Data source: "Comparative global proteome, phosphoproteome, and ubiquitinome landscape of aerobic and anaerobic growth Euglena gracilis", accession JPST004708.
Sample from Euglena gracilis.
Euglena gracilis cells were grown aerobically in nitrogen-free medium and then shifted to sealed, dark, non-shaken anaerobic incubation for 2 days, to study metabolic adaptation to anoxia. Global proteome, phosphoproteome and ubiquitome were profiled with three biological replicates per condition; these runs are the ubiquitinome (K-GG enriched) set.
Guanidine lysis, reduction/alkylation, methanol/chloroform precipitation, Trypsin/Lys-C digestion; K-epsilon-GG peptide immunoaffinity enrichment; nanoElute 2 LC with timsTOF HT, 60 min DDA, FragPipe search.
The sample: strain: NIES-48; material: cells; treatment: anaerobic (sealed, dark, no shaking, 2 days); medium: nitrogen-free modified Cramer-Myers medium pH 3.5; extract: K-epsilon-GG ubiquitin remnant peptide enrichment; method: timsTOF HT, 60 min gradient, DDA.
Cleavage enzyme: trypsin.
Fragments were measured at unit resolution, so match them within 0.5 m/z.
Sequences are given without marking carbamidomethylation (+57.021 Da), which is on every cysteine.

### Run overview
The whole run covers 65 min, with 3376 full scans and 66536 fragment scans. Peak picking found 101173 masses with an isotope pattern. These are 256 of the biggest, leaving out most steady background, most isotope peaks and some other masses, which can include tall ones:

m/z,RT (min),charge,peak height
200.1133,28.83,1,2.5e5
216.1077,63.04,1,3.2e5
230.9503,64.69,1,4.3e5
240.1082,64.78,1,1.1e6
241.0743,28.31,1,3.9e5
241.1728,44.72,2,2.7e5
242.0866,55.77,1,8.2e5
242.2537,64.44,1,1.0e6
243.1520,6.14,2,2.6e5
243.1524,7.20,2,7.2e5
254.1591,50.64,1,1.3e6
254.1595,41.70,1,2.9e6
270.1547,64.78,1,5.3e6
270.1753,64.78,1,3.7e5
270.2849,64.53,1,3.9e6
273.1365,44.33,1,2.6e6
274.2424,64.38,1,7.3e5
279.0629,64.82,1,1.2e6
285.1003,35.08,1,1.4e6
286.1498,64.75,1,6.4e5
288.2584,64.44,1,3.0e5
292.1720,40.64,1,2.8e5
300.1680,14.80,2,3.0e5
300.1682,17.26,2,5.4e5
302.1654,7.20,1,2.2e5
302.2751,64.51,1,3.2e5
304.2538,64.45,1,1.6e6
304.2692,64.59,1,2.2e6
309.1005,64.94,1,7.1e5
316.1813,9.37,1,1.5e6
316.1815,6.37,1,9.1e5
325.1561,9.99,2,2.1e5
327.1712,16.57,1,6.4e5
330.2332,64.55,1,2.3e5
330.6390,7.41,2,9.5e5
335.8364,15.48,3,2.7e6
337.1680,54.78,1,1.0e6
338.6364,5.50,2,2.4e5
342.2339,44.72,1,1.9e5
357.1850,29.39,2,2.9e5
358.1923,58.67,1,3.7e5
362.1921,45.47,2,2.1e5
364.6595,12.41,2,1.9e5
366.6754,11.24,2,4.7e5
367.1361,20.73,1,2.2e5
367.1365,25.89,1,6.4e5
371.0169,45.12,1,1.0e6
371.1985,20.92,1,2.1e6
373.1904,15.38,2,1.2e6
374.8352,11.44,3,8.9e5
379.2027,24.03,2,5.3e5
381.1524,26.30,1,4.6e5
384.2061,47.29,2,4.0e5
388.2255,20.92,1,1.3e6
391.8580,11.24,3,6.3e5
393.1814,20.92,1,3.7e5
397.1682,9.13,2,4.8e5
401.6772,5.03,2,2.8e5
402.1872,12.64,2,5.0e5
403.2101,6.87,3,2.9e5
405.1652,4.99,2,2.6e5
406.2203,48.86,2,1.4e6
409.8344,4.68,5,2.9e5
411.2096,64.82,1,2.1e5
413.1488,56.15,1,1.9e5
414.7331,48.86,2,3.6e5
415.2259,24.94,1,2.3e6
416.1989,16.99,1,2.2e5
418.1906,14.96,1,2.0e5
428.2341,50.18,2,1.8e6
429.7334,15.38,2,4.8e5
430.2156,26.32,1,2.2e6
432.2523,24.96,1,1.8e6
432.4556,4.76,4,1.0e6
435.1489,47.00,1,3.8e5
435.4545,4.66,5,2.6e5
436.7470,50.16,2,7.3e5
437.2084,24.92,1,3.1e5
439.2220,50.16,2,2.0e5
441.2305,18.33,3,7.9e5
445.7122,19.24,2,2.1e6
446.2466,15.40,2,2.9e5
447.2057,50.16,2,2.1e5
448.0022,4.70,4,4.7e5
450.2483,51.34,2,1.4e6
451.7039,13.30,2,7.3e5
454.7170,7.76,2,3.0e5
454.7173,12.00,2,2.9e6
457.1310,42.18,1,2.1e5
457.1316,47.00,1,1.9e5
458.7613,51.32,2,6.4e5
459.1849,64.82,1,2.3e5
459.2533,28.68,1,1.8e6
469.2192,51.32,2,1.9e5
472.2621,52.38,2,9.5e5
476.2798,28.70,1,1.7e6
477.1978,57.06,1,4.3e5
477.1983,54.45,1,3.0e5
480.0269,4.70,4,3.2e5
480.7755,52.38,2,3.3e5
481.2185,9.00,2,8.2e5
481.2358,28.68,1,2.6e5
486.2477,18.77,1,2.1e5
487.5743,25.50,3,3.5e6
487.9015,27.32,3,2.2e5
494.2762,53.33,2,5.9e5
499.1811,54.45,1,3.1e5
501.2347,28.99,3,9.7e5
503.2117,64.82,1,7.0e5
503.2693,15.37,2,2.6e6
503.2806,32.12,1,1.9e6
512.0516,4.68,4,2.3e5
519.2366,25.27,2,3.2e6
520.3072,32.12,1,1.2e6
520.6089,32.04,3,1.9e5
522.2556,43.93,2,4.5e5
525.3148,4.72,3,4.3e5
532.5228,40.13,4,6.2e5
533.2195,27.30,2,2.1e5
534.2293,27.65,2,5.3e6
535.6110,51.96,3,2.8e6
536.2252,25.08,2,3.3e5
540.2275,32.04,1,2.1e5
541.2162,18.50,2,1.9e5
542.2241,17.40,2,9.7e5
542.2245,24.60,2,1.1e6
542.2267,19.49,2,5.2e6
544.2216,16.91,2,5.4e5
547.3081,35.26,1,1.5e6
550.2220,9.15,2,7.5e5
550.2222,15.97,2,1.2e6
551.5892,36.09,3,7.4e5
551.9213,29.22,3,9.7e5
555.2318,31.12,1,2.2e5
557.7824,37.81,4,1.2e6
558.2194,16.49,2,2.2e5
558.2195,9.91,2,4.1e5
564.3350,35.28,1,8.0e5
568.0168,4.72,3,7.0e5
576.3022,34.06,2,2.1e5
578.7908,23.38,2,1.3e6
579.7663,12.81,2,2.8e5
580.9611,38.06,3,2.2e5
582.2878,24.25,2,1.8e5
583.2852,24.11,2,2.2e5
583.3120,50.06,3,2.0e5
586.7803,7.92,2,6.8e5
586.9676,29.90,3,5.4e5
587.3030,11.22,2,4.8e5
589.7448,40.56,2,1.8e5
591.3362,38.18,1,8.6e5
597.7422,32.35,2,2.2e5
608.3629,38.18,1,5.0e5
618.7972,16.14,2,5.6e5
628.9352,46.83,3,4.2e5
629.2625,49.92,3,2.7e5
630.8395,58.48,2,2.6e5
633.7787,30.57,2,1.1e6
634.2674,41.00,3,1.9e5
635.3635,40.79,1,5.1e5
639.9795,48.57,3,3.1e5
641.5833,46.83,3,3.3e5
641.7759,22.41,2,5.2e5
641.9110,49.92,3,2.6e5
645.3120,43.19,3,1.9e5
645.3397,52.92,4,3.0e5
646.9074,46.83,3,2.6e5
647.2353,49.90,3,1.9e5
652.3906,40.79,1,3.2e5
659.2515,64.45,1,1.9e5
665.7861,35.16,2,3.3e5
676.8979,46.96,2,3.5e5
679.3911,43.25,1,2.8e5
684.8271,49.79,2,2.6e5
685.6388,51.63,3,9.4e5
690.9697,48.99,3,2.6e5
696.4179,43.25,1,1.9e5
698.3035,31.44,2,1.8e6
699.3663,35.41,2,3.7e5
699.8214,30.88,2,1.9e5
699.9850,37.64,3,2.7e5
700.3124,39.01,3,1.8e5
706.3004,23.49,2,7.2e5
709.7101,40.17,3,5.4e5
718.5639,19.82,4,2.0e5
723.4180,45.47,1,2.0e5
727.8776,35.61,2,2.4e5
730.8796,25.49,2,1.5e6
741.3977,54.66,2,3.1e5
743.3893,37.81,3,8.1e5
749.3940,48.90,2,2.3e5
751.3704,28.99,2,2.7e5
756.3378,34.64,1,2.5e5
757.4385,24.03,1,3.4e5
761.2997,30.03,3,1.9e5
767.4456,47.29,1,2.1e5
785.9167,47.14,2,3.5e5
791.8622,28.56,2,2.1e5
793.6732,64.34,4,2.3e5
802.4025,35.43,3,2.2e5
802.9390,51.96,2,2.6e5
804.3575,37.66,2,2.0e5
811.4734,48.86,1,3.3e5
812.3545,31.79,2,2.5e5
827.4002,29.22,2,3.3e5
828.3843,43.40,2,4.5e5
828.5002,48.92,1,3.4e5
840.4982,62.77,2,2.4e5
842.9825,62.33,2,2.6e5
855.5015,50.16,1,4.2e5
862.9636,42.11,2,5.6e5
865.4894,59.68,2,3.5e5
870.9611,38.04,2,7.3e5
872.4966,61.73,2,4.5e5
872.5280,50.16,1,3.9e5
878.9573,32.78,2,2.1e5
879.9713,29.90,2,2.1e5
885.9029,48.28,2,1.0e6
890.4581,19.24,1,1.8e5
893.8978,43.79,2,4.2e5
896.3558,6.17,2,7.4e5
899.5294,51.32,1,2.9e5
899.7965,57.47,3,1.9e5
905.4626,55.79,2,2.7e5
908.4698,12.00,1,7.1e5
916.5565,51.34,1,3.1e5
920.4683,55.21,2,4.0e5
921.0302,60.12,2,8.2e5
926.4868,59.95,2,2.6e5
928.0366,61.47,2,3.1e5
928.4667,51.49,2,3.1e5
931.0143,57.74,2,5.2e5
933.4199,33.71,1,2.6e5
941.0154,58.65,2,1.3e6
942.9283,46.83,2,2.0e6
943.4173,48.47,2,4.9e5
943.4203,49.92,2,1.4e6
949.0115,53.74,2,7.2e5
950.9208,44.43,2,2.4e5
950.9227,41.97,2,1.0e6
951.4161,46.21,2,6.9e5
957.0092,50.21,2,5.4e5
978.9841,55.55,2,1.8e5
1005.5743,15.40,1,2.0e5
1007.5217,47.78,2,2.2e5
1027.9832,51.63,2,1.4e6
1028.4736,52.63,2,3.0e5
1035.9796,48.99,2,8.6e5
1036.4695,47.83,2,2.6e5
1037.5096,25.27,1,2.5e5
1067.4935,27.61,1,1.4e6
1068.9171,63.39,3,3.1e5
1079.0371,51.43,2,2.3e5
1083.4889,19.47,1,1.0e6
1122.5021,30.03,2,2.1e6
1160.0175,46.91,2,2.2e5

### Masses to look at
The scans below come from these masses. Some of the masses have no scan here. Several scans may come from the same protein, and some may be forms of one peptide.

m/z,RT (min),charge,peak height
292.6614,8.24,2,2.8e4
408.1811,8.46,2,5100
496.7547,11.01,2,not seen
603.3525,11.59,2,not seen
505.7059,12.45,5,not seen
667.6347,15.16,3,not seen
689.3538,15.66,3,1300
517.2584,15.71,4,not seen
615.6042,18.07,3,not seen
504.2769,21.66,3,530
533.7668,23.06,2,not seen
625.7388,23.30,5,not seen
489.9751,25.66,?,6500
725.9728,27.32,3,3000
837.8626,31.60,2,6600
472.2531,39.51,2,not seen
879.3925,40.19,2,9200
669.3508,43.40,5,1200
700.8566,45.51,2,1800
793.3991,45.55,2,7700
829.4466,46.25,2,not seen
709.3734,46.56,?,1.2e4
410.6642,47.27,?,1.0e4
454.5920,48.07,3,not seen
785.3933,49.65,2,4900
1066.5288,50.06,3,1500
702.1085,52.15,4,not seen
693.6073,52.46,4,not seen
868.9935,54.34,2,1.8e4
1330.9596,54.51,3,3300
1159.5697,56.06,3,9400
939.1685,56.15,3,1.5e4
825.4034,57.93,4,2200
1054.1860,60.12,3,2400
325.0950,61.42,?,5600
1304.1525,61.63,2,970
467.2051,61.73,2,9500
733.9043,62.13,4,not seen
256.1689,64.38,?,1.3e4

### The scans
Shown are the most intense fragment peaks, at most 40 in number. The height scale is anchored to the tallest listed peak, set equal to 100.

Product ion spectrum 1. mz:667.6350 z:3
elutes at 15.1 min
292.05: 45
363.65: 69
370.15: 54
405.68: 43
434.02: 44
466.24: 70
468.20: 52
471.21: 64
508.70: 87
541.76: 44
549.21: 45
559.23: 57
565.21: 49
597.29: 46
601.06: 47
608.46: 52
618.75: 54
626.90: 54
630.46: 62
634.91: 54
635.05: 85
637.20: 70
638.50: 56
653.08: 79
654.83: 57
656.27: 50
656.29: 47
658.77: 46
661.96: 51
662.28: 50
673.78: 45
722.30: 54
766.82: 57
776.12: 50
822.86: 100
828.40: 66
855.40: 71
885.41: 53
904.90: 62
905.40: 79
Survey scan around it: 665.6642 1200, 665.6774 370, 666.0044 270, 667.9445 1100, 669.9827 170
Interpreted peaks: 466.24 [y3 +YKR], 597.29 [y4 +M], 855.40 [y6 +EE], 559.23 [y8++ +TC], 673.78 [y11++ +TAG], 822.86 [y14++ +LNA], 471.21 [b4], 656.27 [b6 +NA], 828.40 [b8 +TA], 885.41 [b9 +G], 638.50 [b12++ +TCE], 661.96 [precursor-H2O+++]
Peptide: GHYLNATAGTCEEMYKR [0.99]

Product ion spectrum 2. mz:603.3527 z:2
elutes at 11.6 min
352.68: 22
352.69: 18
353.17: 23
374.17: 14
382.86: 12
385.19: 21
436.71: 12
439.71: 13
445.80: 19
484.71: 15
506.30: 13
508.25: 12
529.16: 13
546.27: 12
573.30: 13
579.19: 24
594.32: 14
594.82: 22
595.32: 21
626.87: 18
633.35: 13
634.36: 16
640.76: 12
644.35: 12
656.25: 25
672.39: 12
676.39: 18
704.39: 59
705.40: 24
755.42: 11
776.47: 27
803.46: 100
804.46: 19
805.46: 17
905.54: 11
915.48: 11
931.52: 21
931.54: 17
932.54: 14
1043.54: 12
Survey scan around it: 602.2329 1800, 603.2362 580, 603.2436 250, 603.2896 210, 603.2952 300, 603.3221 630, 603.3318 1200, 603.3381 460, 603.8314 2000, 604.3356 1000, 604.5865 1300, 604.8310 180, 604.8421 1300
Interpreted peaks: 573.30 [y5], 672.39 [y6 +V], 633.35 [b5], 704.39 [b6 +A], 803.46 [b7 +V], 931.52 [b8 +Q], 385.19 [y3-H2O], 755.42 [y7-H2O], 506.30 [a4], 594.32 [precursor-H2O++], 705.40 [b6 iso1], 804.46 [b7 iso1]
Peptide: RIYTVAVQQK [0.99]

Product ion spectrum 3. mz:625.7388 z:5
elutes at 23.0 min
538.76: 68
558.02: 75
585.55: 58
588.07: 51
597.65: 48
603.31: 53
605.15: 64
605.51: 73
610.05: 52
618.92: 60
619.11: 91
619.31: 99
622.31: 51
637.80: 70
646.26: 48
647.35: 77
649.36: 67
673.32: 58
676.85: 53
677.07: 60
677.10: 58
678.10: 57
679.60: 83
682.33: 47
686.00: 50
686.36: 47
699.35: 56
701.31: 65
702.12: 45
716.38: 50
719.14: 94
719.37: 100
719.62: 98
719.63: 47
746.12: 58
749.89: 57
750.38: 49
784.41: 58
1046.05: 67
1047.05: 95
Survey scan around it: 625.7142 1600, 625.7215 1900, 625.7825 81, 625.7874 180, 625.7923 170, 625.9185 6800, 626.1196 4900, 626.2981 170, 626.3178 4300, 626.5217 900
Interpreted peaks: 647.35 [y7], 784.41 [y8 +H], 1046.05 [b19++], 622.31 [precursor-H2O^5]
Peptide: NHGIHFRVLAKTLRMSGGDHLHSGTVVGK [0.60]; another sequence or form [0.40]

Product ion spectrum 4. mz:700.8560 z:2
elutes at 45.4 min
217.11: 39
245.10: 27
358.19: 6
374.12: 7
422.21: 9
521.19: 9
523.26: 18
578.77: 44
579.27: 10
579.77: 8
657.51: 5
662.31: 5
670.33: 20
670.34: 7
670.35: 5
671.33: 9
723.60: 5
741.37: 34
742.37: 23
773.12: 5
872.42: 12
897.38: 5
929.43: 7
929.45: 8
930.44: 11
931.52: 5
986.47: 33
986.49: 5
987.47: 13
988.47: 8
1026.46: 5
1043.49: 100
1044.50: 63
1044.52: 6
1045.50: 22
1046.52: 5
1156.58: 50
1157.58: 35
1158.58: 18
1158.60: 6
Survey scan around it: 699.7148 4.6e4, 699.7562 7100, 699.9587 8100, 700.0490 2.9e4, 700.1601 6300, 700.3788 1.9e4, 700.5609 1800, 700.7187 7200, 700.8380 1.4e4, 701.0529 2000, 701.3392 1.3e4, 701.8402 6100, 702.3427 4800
Interpreted peaks: 422.21 [y3 +FQK], 523.26 [y4 +T], 670.33 [y5 +F], 741.37 [y6 +A], 872.42 [y7 +M], 929.45 [y8 +G], 986.47 [y9 +G], 1043.49 [y10 +G], 1156.58 [y11 +I], 578.77 [y11++], 245.10 [b2 +MI], 358.19 [b3 +I], 1026.46 [y10-NH3], 217.11 [a2], 1044.50 [y10 iso1], 1157.58 [y11 iso1]
Peptide: MIIGGGMAFTFQK [0.99]

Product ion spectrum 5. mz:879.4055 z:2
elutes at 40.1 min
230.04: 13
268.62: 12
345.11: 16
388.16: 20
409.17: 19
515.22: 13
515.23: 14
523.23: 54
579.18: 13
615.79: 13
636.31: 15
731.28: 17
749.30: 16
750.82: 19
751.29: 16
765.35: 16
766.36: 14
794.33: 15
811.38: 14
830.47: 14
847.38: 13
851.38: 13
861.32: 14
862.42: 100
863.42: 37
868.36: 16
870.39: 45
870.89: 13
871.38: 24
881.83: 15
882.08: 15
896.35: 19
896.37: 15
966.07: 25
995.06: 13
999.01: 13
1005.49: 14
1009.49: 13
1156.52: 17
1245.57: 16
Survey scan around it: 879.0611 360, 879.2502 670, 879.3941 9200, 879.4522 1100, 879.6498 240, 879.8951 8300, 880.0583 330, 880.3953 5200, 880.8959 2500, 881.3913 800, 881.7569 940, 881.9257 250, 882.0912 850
Interpreted peaks: 409.17 [y3 +FDK], 523.23 [y4 +N], 636.31 [y5 +I], 765.35 [y6 +E], 862.42 [y7 +P], 1009.49 [y8 +F], 1156.52 [y9 +M[Oxidation]], 750.82 [y12++ +EQS], 794.33 [y13++ +S], 851.38 [y14++ +L], 515.23 [b5], 749.30 [b7 +SM[Oxidation]], 896.35 [b8 +F], 731.28 [b7-H2O], 230.04 [a3], 868.36 [a8], 870.39 [precursor-H2O++], 863.42 [y7 iso1]
Peptide: GLSEQSM[Oxidation]FPEINFDK [0.99]

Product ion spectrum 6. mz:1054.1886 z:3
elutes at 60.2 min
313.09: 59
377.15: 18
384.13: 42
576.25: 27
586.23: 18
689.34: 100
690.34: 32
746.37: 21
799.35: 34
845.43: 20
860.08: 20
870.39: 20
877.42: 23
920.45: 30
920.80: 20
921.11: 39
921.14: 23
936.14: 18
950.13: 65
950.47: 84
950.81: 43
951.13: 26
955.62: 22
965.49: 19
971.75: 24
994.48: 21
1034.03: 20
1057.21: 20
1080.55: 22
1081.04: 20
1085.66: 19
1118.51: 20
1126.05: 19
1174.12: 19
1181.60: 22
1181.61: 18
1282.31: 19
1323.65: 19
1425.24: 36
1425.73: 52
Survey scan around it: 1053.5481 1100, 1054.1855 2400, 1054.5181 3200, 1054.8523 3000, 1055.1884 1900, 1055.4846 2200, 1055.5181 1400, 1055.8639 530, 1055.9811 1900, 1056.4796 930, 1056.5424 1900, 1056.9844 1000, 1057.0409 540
Interpreted peaks: 313.09 [y2 +MY], 384.13 [y3 +A], 799.35 [y7], 870.39 [y8 +A], 1118.51 [y10 +FT], 377.15 [b4], 576.25 [b6 +AQ], 689.34 [b7 +I], 746.37 [b8 +G], 845.43 [b9 +V], 965.49 [b18++], 1181.60 [b23++], 1323.65 [b26-H2O++], 690.34 [b7 iso1]
Peptide: ASFAAQIGVPIIMHDYLTGGFTANTSLAMY [0.90]

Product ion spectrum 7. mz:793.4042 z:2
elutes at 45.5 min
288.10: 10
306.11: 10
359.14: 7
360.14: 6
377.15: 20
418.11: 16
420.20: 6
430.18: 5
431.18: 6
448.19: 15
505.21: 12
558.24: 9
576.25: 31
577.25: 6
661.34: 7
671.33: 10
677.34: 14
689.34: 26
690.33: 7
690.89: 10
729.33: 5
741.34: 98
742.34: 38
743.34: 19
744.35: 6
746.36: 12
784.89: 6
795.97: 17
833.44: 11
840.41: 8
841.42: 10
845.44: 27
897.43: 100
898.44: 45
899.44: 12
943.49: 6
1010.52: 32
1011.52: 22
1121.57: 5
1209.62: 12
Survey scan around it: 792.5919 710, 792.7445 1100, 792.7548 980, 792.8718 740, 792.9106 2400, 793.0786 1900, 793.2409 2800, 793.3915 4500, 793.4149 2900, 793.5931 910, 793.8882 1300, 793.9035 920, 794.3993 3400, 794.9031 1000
Against scan 6, the neutral mass is about 1574.75 Da lighter. Shared peaks include scan 6's b4, b6, b7, b8 and b9.
Interpreted peaks: 418.11 [y3 +M[Oxidation]HD], 741.34 [y6 +PII], 840.41 [y7 +V], 897.43 [y8 +G], 1010.52 [y9 +I], 1209.62 [y11 +AQ], 306.11 [b3 +ASF], 377.15 [b4 +A], 448.19 [b5 +A], 576.25 [b6 +Q], 689.34 [b7 +I], 746.36 [b8 +G], 845.44 [b9 +V], 1121.57 [y10-NH3], 288.10 [b3-H2O], 359.14 [b4-H2O], 430.18 [b5-H2O], 431.18 [b5-NH3], 558.24 [b6-H2O], 671.33 [b7-H2O], 729.33 [b8-NH3], 420.20 [a5], 661.34 [a7], 577.25 [b6 iso1], 690.33 [b7 iso1], 742.34 [y6 iso1], 898.44 [y8 iso1], 1011.52 [y9 iso1]
Peptide: ASFAAQIGVPIIM[Oxidation]HD [0.98]

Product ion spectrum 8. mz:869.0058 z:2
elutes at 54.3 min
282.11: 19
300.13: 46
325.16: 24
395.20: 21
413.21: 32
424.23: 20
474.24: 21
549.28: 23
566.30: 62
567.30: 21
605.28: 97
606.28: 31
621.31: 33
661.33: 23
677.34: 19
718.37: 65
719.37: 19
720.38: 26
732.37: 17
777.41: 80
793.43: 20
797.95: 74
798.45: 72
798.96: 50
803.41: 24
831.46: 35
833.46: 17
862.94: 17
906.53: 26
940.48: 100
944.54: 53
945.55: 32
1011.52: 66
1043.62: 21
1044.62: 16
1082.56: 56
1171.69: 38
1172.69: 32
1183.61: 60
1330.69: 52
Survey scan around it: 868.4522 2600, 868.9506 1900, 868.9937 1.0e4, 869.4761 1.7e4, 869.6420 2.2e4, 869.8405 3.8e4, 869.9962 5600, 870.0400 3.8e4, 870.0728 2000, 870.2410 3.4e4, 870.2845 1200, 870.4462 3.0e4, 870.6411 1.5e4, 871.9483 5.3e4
Interpreted peaks: 605.28 [y5], 718.37 [y6 +L], 831.46 [y7 +I], 944.54 [y8 +L], 1043.62 [y9 +V], 1171.69 [y11 +GA], 797.95 [y15++], 833.46 [y16++ +A], 566.30 [b6], 793.43 [b9 +GAV], 906.53 [b10 +L], 549.28 [b6-NH3], 677.34 [b8-NH3], 325.16 [a4], 567.30 [b6 iso1], 606.28 [y5 iso1], 719.37 [y6 iso1], 945.55 [y8 iso1], 1044.62 [y9 iso1], 1172.69 [y11 iso1]
Peptide: AAPLNVGAVLILPEGFR [0.99]

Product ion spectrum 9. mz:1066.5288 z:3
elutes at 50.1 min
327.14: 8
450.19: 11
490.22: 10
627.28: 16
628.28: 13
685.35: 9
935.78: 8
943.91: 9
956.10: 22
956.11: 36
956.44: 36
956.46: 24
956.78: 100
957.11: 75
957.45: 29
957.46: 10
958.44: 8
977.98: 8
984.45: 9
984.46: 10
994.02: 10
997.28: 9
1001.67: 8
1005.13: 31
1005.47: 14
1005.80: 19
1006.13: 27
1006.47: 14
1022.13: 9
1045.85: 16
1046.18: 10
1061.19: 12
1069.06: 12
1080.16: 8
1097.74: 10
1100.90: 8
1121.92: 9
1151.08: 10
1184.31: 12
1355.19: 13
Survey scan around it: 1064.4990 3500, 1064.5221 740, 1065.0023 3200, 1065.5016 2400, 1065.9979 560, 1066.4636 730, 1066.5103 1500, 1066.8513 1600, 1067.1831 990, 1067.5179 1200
Interpreted peaks: 490.22 [y4], 627.28 [y5 +H], 984.46 [y9], 1097.74 [y10 +I], 994.02 [y18++], 956.11 [y27+++], 1005.13 [y28+++ +F], 1151.08 [y22++ or b22++]
Peptide: LAFPSSM[Oxidation]M[Oxidation]AGGEGQLITLTYISQAAHPMSR [0.60]; another sequence or form [0.40]

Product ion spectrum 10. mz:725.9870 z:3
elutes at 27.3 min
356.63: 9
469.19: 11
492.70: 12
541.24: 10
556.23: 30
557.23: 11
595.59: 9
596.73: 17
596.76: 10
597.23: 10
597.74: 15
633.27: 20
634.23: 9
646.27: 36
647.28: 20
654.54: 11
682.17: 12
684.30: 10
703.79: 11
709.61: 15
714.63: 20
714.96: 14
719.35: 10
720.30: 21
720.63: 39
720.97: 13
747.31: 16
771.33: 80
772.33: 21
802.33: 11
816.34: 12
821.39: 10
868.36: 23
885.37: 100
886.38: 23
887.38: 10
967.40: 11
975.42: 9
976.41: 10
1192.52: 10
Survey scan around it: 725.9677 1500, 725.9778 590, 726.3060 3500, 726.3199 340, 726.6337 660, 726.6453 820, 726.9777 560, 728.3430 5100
Interpreted peaks: 469.19 [y3 +FM[Oxidation]R], 556.23 [y4 +S], 684.30 [y5 +Q], 771.33 [y6 +S], 885.37 [y7 +N], 492.70 [y8++ +V], 975.42 [y16++], 719.35 [b7], 1192.52 [b11], 596.73 [b11++], 646.27 [b12++ +V], 703.79 [b13++ +N], 747.31 [b14++ +S], 868.36 [y7-NH3], 967.40 [y8-NH3], 816.34 [b8-H2O], 557.23 [y4 iso1], 772.33 [y6 iso1], 886.38 [y7 iso1]
Peptide: GGLDFTKDDENVNSQSFM[Oxidation]R [0.90]

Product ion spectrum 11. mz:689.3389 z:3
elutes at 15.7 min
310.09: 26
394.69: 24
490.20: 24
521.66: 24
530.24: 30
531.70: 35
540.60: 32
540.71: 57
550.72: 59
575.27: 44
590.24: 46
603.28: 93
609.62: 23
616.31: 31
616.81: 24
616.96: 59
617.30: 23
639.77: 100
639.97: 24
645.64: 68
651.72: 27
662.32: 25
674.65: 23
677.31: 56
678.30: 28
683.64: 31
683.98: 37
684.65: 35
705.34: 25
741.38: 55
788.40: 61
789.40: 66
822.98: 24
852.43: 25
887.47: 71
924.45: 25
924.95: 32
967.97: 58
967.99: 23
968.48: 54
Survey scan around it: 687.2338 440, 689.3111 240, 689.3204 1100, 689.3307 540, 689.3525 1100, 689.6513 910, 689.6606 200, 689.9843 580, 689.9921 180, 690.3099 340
Interpreted peaks: 603.28 [y5], 788.40 [y7 +GK], 394.69 [y7++], 887.47 [y8 +V], 616.31 [y12++], 684.65 [y13++ +H], 741.38 [y14++ +L], 924.95 [y18++], 967.97 [y19++ +S], 540.71 [b11++], 590.24 [b12++ +V], 639.77 [b13++ +V], 490.20 [y4 or b10++], 683.64 [precursor-H2O+++]
Peptide: MSGGDHLHSGTVVGKLEGER [0.99]

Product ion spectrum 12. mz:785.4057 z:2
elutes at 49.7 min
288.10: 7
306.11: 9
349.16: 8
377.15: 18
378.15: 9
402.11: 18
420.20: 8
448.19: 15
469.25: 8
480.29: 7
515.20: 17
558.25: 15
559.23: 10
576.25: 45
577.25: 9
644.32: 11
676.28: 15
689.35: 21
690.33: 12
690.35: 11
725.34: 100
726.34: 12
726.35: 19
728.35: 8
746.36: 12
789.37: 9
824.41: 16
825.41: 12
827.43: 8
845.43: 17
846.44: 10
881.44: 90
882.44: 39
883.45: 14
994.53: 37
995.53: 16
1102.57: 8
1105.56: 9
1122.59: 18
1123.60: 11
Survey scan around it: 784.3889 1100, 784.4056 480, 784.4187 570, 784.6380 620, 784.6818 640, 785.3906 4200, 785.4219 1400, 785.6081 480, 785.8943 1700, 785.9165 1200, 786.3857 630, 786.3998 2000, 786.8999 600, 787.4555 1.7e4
Relative to scan 7, the neutral mass is about 16.00 Da lighter. Recurring here: that scan's b3, b4, b5, b6, b7, b8 and b9. Moved by the same mass: that scan's y3 to 402.11, y6 to 725.34, y7 to 824.41, y8 to 881.44, y9 to 994.53.
Interpreted peaks: 402.11 [y3 +MHD], 515.20 [y4 +I], 725.34 [y6 +PI], 824.41 [y7 +V], 881.44 [y8 +G], 994.53 [y9 +I], 1122.59 [y10 +Q], 306.11 [b3 +ASF], 377.15 [b4 +A], 448.19 [b5 +A], 576.25 [b6 +Q], 689.35 [b7 +I], 746.36 [b8 +G], 845.43 [b9 +V], 1105.56 [y10-NH3], 288.10 [b3-H2O], 558.25 [b6-H2O], 728.35 [b8-H2O], 827.43 [b9-H2O], 349.16 [a4], 420.20 [a5], 577.25 [b6 iso1], 690.33 [b7 iso1], 726.34 [y6 iso1], 846.44 [b9 iso1], 882.44 [y8 iso1], 995.53 [y9 iso1], 1123.60 [y10 iso1]
Peptide: ASFAAQIGVPIIMHD [0.99]

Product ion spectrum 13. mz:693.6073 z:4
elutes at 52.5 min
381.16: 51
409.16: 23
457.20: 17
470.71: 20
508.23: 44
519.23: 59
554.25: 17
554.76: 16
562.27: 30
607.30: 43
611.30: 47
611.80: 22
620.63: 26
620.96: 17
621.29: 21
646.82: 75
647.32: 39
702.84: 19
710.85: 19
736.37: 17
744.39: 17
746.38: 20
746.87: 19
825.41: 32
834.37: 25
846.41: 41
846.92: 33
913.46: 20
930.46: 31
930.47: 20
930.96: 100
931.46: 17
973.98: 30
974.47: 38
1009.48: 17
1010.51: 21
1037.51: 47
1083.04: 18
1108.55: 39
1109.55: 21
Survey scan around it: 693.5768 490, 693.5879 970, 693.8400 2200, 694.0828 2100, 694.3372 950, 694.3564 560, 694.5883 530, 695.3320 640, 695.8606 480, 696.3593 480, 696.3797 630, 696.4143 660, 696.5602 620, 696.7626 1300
Interpreted peaks: 519.23 [y5], 470.71 [y8++ +HFH], 1037.51 [y9 +P], 1108.55 [y10 +A], 554.76 [y10++], 611.30 [y11++ +I], 646.82 [y12++ +A], 710.85 [y13++ +Q], 746.38 [y14++ +A], 846.41 [y16++ +EA], 930.96 [y18++ +PA], 620.96 [y18+++], 974.47 [y19++ +S], 1083.04 [y21++ +FA], 409.16 [b4], 508.23 [b5 +V], 607.30 [b6 +V], 825.41 [b8 +FA], 736.37 [b7-H2O], 1009.48 [b10 or y20++], 1109.55 [y10 iso1]
Peptide: GFGFVVFASPAEAAQAIAPHFHSIDGK [0.99]

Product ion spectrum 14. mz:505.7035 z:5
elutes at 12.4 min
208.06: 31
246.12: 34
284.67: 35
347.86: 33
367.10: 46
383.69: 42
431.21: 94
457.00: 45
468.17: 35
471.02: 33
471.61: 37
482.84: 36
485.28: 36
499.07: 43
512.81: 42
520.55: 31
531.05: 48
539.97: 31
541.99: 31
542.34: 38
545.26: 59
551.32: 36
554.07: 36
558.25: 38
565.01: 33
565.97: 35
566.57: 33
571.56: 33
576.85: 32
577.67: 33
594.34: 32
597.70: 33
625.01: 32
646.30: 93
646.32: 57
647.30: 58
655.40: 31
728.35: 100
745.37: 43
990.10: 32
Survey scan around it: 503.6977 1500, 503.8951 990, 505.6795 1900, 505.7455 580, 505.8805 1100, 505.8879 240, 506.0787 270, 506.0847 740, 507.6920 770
Interpreted peaks: nothing assigned
Peptide: unknown

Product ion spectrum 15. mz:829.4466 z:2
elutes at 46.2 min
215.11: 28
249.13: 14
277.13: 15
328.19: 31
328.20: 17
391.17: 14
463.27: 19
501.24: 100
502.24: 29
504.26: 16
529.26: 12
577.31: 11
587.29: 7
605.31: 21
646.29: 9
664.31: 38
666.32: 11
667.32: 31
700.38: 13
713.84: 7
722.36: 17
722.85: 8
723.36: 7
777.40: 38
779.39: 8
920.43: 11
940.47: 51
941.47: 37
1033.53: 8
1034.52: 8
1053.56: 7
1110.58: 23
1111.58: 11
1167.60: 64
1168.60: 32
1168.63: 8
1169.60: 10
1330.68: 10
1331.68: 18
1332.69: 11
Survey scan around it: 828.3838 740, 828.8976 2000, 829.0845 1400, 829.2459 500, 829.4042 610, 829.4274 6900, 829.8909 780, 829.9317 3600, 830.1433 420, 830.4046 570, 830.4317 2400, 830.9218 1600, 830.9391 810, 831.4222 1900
Interpreted peaks: 501.24 [y5], 664.31 [y6 +Y], 777.40 [y7 +L], 940.47 [y8 +Y], 1053.56 [y9 +I], 1110.58 [y10 +G], 1167.60 [y11 +G], 1330.68 [y12 +Y], 666.32 [y12++], 722.36 [y13++ +L], 779.39 [y14++ +I], 215.11 [b2 +TI], 328.19 [b3 +L], 605.31 [b6 +YGG], 646.29 [y6-H2O], 587.29 [b6-H2O], 700.38 [b7-H2O], 463.27 [a4], 577.31 [a6], 502.24 [y5 iso1], 941.47 [y8 iso1], 1111.58 [y10 iso1], 1168.60 [y11 iso1]
Peptide: TILYGGIYLYPADAK [0.99]

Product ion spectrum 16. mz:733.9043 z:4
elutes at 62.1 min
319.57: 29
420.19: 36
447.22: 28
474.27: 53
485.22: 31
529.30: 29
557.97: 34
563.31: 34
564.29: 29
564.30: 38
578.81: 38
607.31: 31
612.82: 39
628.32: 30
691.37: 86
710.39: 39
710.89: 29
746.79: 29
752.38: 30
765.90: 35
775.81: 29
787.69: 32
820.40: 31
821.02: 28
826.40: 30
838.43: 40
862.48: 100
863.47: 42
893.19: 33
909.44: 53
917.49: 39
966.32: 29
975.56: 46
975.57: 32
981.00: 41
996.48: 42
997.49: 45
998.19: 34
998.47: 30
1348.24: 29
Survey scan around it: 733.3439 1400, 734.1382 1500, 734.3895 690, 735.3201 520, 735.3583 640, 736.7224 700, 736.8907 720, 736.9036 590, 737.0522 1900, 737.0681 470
Interpreted peaks: 563.31 [y4], 691.37 [y5 +Q], 838.43 [y6 +M[Oxidation]], 909.44 [y7 +A], 996.48 [y8 +S], 607.31 [b5], 862.48 [b8 +ALA], 975.56 [b9 +I], 710.39 [b13++], 820.40 [y6-H2O], 863.47 [b8 iso1]
Peptide: WLAVHALAIPTVFFLGSISAM[Oxidation]QFIQR [0.90]

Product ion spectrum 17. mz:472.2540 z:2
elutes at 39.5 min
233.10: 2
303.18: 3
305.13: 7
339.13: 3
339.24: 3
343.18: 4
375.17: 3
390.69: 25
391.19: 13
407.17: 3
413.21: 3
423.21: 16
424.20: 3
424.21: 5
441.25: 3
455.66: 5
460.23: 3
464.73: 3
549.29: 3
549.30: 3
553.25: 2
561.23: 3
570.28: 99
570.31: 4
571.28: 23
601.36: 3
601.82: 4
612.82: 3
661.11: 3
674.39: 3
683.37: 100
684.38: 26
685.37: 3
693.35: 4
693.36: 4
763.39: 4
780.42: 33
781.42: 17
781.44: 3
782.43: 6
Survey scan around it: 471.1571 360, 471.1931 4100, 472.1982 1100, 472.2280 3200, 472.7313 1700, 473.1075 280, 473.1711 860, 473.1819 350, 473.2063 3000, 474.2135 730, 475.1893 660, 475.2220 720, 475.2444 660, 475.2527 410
Interpreted peaks: 423.21 [y3 +TFR], 570.28 [y4 +F], 683.37 [y5 +I], 780.42 [y6 +P], 390.69 [y6++], 305.13 [y2-NH3], 553.25 [y4-NH3], 763.39 [y6-NH3], 233.10 [a2], 424.20 [y3 iso1], 684.38 [y5 iso1], 781.42 [y6 iso1]
Peptide: YPIFTFR [0.98]

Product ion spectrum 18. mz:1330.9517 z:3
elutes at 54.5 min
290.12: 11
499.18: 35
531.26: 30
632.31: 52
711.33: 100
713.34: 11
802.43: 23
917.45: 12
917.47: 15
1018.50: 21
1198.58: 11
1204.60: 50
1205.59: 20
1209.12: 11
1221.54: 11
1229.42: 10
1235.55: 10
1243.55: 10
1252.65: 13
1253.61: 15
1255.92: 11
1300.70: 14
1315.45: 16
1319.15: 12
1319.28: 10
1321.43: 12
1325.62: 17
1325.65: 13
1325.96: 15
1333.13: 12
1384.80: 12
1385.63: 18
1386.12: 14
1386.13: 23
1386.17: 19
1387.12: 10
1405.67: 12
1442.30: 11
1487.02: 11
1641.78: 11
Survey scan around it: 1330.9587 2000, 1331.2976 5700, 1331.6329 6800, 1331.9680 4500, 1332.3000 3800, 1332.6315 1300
Interpreted peaks: 290.12 [y2 +DR], 531.26 [y4 +QL], 632.31 [y5 +T], 802.43 [y7 +GL], 917.47 [y8 +D], 1018.50 [y9 +T], 1204.60 [y10 +W], 1198.58 [y22++], 1319.15 [y25++ +AAV], 711.33 [b7], 713.34 [b14++], 1243.55 [b25++], 1487.02 [b29++], 1205.59 [y10 iso1]
Peptide: MTPQPGVPAEECGAAVAAESSTGTWTTVWTDGLTQLDR [0.90]

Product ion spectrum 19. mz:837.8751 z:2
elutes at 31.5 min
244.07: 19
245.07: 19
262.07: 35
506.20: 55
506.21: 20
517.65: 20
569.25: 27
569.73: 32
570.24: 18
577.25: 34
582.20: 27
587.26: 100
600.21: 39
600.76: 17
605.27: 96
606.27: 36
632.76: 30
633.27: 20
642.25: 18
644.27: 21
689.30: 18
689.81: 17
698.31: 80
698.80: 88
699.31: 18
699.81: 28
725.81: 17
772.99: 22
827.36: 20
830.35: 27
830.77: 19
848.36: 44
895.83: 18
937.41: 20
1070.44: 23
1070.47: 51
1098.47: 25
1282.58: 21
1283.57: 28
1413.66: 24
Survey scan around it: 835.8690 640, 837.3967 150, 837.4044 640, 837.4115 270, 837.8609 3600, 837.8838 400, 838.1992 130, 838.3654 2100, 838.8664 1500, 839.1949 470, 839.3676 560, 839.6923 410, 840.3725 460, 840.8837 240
Interpreted peaks: nothing assigned
Peptide: no confident match

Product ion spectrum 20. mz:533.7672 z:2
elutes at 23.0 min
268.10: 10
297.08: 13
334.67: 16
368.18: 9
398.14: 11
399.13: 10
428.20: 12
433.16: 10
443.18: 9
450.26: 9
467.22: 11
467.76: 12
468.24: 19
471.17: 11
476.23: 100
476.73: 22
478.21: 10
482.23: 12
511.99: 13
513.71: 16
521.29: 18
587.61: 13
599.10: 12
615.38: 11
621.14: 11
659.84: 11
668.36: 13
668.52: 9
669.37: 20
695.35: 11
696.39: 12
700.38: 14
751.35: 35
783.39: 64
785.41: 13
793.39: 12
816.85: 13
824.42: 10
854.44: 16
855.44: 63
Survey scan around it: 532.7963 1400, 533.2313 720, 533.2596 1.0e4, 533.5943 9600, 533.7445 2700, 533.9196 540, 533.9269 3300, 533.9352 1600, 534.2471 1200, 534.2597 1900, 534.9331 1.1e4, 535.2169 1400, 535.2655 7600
Interpreted peaks: 450.26 [y3 +KFR], 521.29 [y4 +A], 668.36 [y5 +F], 334.67 [y5++], 783.39 [y6 +D], 854.44 [y7 +A], 476.23 [y8++ +P]
Peptide: DPADFAKFR [0.95]

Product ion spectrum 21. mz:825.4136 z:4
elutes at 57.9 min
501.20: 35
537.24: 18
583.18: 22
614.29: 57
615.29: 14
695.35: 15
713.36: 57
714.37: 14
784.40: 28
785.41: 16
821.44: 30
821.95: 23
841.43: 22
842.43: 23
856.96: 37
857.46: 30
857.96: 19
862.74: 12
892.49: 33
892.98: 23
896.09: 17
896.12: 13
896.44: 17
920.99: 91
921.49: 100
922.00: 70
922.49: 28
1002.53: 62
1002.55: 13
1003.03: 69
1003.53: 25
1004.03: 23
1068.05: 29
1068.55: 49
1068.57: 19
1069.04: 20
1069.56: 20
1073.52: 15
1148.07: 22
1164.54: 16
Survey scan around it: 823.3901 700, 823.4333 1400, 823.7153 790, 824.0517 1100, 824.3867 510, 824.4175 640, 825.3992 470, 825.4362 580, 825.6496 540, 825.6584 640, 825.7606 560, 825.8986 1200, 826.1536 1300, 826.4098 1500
Interpreted peaks: 856.96 [y15++], 892.49 [y16++ +A], 921.49 [y17++ +G], 1003.03 [y18++ +Y], 1068.55 [y19++ +M], 1148.07 [y20++ +C], 862.74 [y23+++ +AGY], 896.09 [y24+++ +V], 501.20 [b5], 614.29 [b6 +I], 713.36 [b7 +V], 784.40 [b8 +A], 841.43 [b9 +G], 1164.54 [b11 +YC], 695.35 [b7-H2O], 821.44 [y7-NH3 or y14++], 615.29 [b6 iso1], 714.37 [b7 iso1], 785.41 [b8 iso1]
Peptide: TGNDLIVAGYCMYGAATELVITFKNQGVHR [0.90]

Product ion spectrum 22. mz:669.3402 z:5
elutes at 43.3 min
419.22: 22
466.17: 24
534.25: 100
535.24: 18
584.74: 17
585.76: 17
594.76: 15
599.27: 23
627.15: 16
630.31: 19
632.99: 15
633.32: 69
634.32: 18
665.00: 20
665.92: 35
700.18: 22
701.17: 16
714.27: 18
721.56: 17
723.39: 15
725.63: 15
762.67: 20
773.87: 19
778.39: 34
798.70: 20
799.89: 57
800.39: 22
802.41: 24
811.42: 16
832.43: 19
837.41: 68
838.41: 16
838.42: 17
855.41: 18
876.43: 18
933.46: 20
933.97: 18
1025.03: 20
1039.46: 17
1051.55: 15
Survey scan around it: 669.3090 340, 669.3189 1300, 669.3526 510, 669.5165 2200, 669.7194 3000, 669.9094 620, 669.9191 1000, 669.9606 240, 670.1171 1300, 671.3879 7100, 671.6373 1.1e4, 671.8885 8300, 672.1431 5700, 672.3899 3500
Interpreted peaks: 419.22 [y3 +LMR], 534.25 [y4 +D], 633.32 [y5 +V], 837.41 [y7 +GF], 1051.55 [y9 +TL], 811.42 [y14++], 876.43 [y15++ +E], 1025.03 [y18++ +GKL], 714.27 [b7], 933.46 [y8-NH3], 665.92 [precursor-H2O^5], 535.24 [y4 iso1], 634.32 [y5 iso1], 838.41 [y7 iso1]
Peptide: M[Oxidation]SGGDHLHSGTVVGKLEGEREVTLGFVDLMR [0.90]

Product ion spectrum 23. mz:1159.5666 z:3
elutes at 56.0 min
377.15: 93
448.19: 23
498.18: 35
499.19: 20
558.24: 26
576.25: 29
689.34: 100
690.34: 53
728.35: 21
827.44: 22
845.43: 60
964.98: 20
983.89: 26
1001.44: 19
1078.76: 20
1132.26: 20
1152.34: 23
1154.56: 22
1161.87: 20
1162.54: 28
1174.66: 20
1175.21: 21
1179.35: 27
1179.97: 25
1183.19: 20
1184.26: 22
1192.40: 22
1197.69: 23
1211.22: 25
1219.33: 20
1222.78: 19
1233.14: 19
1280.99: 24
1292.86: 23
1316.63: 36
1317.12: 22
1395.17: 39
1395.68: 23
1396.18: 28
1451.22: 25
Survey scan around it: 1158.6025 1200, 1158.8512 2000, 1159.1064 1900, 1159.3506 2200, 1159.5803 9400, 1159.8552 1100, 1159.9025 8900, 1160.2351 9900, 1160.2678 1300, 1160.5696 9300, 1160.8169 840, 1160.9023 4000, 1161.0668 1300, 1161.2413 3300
Against scan 6, this peptide measures about 316.13 Da heavier. The peaks in common include scan 6's b4, b6, b7 and b9.
Interpreted peaks: 498.18 [y3 +YCR], 1001.44 [y8], 1316.63 [y23++], 1451.22 [y26++ +IGV], 377.15 [b4], 448.19 [b5 +A], 576.25 [b6 +Q], 689.34 [b7 +I], 845.43 [b9 +GV], 964.98 [b18++], 728.35 [b8-H2O], 827.44 [b9-H2O], 558.24 [b6-H2O or y9++], 690.34 [b7 iso1]
Peptide: ASFAAQIGVPIIMHDYLTGGFTANTSLAMYCR [0.90]

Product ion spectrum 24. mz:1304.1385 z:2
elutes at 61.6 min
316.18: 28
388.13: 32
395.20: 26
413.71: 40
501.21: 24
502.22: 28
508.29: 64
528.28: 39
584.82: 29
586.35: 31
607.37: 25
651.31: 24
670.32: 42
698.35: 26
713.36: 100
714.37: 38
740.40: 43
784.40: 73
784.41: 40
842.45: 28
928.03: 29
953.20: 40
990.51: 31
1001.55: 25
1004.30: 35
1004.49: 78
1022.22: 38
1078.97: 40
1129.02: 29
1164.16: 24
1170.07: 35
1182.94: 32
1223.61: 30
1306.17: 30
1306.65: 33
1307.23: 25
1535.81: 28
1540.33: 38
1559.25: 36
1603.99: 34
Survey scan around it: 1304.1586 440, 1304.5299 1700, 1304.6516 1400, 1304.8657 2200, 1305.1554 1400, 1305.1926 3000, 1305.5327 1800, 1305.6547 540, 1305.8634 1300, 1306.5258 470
Compared with scan 21, this peptide measures about 691.36 Da lighter. Shared peaks include scan 21's b5, b7 and b8.
Interpreted peaks: 395.20 [y3 +TFK], 508.29 [y4 +I], 607.37 [y5 +V], 388.13 [b4], 501.21 [b5 +L], 713.36 [b7 +IV], 784.40 [b8 +A], 1004.49 [b10 +GY], 714.37 [b7 iso1]
Peptide: TGNDLIVAGYCMYGAATELVITFK [0.90]

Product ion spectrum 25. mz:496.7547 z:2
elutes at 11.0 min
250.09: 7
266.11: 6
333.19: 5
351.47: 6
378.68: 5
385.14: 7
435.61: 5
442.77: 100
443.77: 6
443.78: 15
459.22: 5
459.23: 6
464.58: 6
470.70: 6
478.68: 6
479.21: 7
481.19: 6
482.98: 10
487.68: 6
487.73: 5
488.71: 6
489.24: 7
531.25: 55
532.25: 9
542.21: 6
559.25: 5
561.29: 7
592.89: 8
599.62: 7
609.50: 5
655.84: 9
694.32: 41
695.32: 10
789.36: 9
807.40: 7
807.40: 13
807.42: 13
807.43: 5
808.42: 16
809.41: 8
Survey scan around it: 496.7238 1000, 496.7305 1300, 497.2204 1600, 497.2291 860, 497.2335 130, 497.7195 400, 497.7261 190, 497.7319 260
Interpreted peaks: 333.19 [y3 +GEK], 531.25 [y5 +PT], 266.11 [y5++], 694.32 [y6 +Y], 807.40 [y7 +L], 559.25 [b5], 789.36 [y7-H2O], 542.21 [b5-NH3], 487.73 [precursor-H2O++], 532.25 [y5 iso1], 695.32 [y6 iso1]
Peptide: GQLYPTGEK [0.85]; another sequence or form [0.15]

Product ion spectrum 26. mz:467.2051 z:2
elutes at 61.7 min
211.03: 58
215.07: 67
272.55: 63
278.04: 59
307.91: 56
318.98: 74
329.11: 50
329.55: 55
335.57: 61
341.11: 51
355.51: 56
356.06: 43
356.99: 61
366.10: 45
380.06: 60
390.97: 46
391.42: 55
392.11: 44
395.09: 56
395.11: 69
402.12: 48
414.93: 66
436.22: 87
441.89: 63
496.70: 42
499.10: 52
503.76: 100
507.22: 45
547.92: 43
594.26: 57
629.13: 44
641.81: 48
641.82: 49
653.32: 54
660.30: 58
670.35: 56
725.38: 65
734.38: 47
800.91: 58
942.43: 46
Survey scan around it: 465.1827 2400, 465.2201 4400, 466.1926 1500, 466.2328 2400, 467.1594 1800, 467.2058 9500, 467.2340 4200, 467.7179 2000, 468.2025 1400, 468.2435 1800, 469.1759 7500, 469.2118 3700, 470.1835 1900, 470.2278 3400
Interpreted peaks: nothing assigned
Peptide: unidentified

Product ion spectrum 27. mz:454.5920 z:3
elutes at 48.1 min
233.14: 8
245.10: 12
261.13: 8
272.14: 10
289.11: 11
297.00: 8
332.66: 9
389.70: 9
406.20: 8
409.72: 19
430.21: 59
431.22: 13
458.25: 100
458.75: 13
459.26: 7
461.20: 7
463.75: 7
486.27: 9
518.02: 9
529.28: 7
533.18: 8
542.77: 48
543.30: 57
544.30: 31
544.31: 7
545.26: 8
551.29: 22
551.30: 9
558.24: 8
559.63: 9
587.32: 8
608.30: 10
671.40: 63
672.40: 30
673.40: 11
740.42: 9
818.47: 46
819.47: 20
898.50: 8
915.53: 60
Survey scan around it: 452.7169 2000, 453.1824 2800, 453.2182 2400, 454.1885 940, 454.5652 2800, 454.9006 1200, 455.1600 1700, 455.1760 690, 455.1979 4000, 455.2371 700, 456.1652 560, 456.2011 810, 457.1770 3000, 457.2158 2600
Interpreted peaks: 272.14 [y2 +PR], 430.21 [y4 +SA], 543.30 [y5 +L], 671.40 [y6 +K], 818.47 [y7 +F], 409.72 [y7++], 915.53 [y8 +P], 458.25 [y8++], 551.29 [y9++ +W], 608.30 [y10++ +L], 261.13 [b2 +FL], 544.31 [b4 +WP], 898.50 [y8-NH3], 233.14 [a2], 431.22 [y4 iso1], 672.40 [y6 iso1]
Peptide: FLWPFKLSAPR [0.99]

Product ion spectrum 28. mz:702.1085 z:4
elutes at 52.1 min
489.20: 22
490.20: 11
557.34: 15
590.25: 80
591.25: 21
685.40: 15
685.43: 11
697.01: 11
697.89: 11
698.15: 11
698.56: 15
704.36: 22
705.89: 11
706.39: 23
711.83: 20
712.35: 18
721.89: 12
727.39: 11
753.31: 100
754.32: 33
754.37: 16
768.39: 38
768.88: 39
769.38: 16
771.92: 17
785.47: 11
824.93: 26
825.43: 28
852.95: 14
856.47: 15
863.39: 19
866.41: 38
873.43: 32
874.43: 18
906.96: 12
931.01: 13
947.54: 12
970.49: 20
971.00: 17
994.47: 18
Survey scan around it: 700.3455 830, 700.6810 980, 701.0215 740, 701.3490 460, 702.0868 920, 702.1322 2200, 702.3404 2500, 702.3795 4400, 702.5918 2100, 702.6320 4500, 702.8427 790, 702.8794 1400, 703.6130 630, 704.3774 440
Interpreted peaks: 489.20 [y4], 590.25 [y5 +T], 753.31 [y6 +Y], 866.41 [y7 +L], 994.47 [y8 +Q], 711.83 [b12++], 768.88 [b13++ +L], 825.43 [b14++ +I], 906.96 [b15++ +Y], 970.49 [b16++ +Q], 591.25 [y5 iso1], 754.32 [y6 iso1]
Peptide: ALGKYKIICMEDLIYQLYTCGPR [0.90]

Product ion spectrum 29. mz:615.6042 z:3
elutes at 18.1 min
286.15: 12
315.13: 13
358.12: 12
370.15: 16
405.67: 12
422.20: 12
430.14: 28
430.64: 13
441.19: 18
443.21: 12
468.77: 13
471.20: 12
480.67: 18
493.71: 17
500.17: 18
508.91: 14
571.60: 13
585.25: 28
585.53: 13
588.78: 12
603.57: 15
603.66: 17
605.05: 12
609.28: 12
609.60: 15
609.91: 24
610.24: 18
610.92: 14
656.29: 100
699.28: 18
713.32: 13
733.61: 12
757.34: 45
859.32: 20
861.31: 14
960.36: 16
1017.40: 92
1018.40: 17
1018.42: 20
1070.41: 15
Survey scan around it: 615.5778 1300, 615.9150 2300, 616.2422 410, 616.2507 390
Against scan 1, the neutral mass is about 156.09 Da lighter. The peaks in common include scan 1's b4 and b6. Moved by the same mass: that scan's y4 to 441.19 (y3 here), y6 to 699.28 (y5 here).
Interpreted peaks: 441.19 [y3 +MYK], 699.28 [y5 +EE], 859.32 [y6 +C], 430.14 [y6++], 960.36 [y7 +T], 480.67 [y7++], 1017.40 [y8 +G], 358.12 [b3 +GHY], 471.20 [b4 +L], 585.25 [b5 +N], 656.29 [b6 +A], 757.34 [b7 +T], 493.71 [b10++ +AGT], 1070.41 [y9-H2O], 405.67 [b8-H2O++], 443.21 [b9++ or a4], 609.91 [precursor-H2O+++], 1018.40 [y8 iso1]
Peptide: GHYLNATAGTCEEMYK [0.99]

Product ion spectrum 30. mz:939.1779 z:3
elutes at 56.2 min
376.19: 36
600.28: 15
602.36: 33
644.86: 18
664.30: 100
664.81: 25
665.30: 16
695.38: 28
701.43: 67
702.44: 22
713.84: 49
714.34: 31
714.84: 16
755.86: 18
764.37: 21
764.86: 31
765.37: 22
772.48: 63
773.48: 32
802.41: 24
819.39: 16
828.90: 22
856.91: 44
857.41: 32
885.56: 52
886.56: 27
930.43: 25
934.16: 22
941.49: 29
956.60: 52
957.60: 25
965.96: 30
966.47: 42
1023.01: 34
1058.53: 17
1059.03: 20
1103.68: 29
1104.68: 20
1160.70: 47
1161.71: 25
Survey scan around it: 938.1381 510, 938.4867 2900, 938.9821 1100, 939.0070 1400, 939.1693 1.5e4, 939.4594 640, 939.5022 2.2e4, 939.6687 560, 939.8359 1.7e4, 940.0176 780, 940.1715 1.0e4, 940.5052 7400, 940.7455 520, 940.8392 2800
Interpreted peaks: 376.19 [y4], 602.36 [y6 +IL], 701.43 [y7 +V], 772.48 [y8 +A], 885.56 [y9 +L], 956.60 [y10 +A], 1103.68 [y11 +F], 1160.70 [y12 +G], 644.86 [y13++ +Q], 695.38 [y14++ +T], 802.41 [b7], 600.28 [b12++], 664.30 [b13++ +E], 713.84 [b14++ +V], 764.86 [b15++ +T], 856.91 [b17++ +QG], 966.47 [b19++ +FA], 1023.01 [b20++ +L], 1058.53 [b21++ +A], 819.39 [b16-H2O++], 755.86 [b15-NH3++ or b15-H2O++], 828.90 [b16++ or y17-H2O++], 930.43 [b18++ or y19++], 702.44 [y7 iso1], 773.48 [y8 iso1], 886.56 [y9 iso1], 957.60 [y10 iso1], 1104.68 [y11 iso1], 1161.71 [y12 iso1]
Peptide: VVGFHYVGPNAGEVTQGFALAVILGATK [0.99]

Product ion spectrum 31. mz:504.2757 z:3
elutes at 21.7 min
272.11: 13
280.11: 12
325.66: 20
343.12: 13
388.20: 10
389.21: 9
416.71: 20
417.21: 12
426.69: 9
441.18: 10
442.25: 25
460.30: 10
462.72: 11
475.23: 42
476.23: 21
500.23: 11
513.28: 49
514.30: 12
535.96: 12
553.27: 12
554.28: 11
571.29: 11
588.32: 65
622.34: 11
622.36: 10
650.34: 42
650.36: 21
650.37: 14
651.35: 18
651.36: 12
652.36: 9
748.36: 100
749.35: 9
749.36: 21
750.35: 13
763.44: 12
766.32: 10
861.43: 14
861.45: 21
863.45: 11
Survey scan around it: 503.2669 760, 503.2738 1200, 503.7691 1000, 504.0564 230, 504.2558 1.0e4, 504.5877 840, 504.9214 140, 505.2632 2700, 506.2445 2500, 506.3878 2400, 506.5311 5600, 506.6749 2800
Interpreted peaks: 388.20 [y4], 475.23 [y5 +S], 588.32 [y6 +I], 748.36 [y7 +C], 861.45 [y8 +I], 500.23 [y9++ +H], 442.25 [b4], 513.28 [b5 +A], 650.34 [b6 +H], 325.66 [b6++], 763.44 [b7 +I], 462.72 [b8++ +C], 272.11 [y3-NH3], 553.27 [b10-H2O++], 622.34 [a6], 571.29 [y6-NH3 or y11++], 514.30 [b5 iso1], 749.35 [y7 iso1]
Peptide: RLTAAHICISVGGR [0.99]

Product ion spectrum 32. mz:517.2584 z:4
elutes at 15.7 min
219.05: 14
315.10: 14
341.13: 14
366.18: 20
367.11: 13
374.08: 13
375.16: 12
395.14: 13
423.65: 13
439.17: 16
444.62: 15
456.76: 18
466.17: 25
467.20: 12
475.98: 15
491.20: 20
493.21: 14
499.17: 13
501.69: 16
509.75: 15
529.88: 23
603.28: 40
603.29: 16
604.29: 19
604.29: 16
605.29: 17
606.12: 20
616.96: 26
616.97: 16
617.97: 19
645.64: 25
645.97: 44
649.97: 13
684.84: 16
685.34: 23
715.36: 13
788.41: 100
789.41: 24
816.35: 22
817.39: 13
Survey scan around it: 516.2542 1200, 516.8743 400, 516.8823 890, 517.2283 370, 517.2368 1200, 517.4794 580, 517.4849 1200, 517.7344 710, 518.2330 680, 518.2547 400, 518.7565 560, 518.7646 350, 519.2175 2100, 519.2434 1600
Interpreted peaks: 603.28 [y5], 788.41 [y7 +GK], 685.34 [y13++], 645.97 [y19+++], 219.05 [b2 +MS], 315.10 [b4-H2O], 789.41 [y7 iso1]
Peptide: MSGGDHLHSGTVVGKLEGER [0.90]

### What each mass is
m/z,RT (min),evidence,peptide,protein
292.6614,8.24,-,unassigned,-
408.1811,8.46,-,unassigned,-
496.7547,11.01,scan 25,GQLYPTGEK,petA
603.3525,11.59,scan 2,RIYTVAVQQK,petA
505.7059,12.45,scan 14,unassigned,-
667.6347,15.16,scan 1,GHYLNATAGTCEEMYKR,rbcL
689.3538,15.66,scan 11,MSGGDHLHSGTVVGKLEGER,rbcL
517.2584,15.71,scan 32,MSGGDHLHSGTVVGKLEGER,rbcL
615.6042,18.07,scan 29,GHYLNATAGTCEEMYK,rbcL
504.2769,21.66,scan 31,RLTAAHICISVGGR,ntr2
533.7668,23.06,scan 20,DPADFAKFR,Lhcbm10
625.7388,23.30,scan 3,NHGIHFRVLAKTLRMSGGDHLHSGTVVGK (uncertain),"rbcL, if the peptide is right"
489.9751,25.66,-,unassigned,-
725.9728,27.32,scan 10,GGLDFTKDDENVNSQSFM[Oxidation]R,rbcL
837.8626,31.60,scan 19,unassigned,-
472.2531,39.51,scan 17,YPIFTFR,psbF
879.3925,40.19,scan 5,GLSEQSM[Oxidation]FPEINFDK,rpl5
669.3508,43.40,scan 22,M[Oxidation]SGGDHLHSGTVVGKLEGEREVTLGFVDLMR,rbcL
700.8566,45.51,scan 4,MIIGGGMAFTFQK,PGKP
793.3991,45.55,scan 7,ASFAAQIGVPIIM[Oxidation]HD,rbcL
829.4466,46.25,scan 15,TILYGGIYLYPADAK,EgFBPaseIII
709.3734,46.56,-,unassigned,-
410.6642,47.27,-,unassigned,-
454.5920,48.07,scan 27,FLWPFKLSAPR,60S large subunit ribosomal protein uL30 (A0A7L5NWJ9)
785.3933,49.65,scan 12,ASFAAQIGVPIIMHD,rbcL
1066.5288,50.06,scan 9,LAFPSSM[Oxidation]M[Oxidation]AGGEGQLITLTYISQAAHPMSR (uncertain),"pacA, if the peptide is right"
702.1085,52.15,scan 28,ALGKYKIICMEDLIYQLYTCGPR,60S large subunit ribosomal protein uL30 (A0A7L5NWJ9)
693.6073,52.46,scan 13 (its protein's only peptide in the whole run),GFGFVVFASPAEAAQAIAPHFHSIDGK,hnRNPAB (rests on one peptide)
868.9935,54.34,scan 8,AAPLNVGAVLILPEGFR,petA
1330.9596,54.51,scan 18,MTPQPGVPAEECGAAVAAESSTGTWTTVWTDGLTQLDR,rbcL
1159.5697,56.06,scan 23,ASFAAQIGVPIIMHDYLTGGFTANTSLAMYCR,rbcL
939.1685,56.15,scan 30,VVGFHYVGPNAGEVTQGFALAVILGATK,ntr2
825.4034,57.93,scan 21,TGNDLIVAGYCMYGAATELVITFKNQGVHR,EgFBPaseIII
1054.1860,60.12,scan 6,ASFAAQIGVPIIMHDYLTGGFTANTSLAMY,rbcL
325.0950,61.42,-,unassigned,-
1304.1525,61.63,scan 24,TGNDLIVAGYCMYGAATELVITFK,EgFBPaseIII
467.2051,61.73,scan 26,unassigned,-
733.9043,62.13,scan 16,WLAVHALAIPTVFFLGSISAM[Oxidation]QFIQR,psbF
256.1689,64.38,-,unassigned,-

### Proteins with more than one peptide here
- Scans 1, 6, 7, 10, 11, 12, 18, 22, 23, 29 and 32: 9 peptides of Ribulose bisphosphate carboxylase large chain (rbcL, P00878, Euglena gracilis). These scans cover residues 42-79, 195-213, 237-285 and 320-350 of its 475 residues. Scan 3 may belong here too.
- Scans 2, 8 and 25: 3 peptides of Cytochrome f, chloroplastic (petA, Q8GZR2, Euglena gracilis). These scans cover residues 277-293, 368-376 and 400-409 of its 496 residues.
- Scans 15, 21 and 24: 3 peptides of Fructose-1,6-bisphosphatase, cytosolic (EgFBPaseIII, A0A0U4MTX7, Euglena gracilis). These scans cover residues 294-323 and 394-408 of its 482 residues.
- Scans 16 and 17: 2 peptides of Cytochrome b559 subunit beta (psbF, P05334, Euglena gracilis). These scans cover residues 9-41 of its 41 residues.
- Scans 27 and 28: 2 peptides of 60S large subunit ribosomal protein uL30 (A0A7L5NWJ9, Euglena gracilis). These scans cover residues 172-194 and 201-211 of its 242 residues.
- Scans 30 and 31: 2 peptides of thioredoxin-disulfide reductase (NADPH) (ntr2, W8VZ54, Euglena gracilis). These scans cover residues 143-156 and 431-458 of its 500 residues.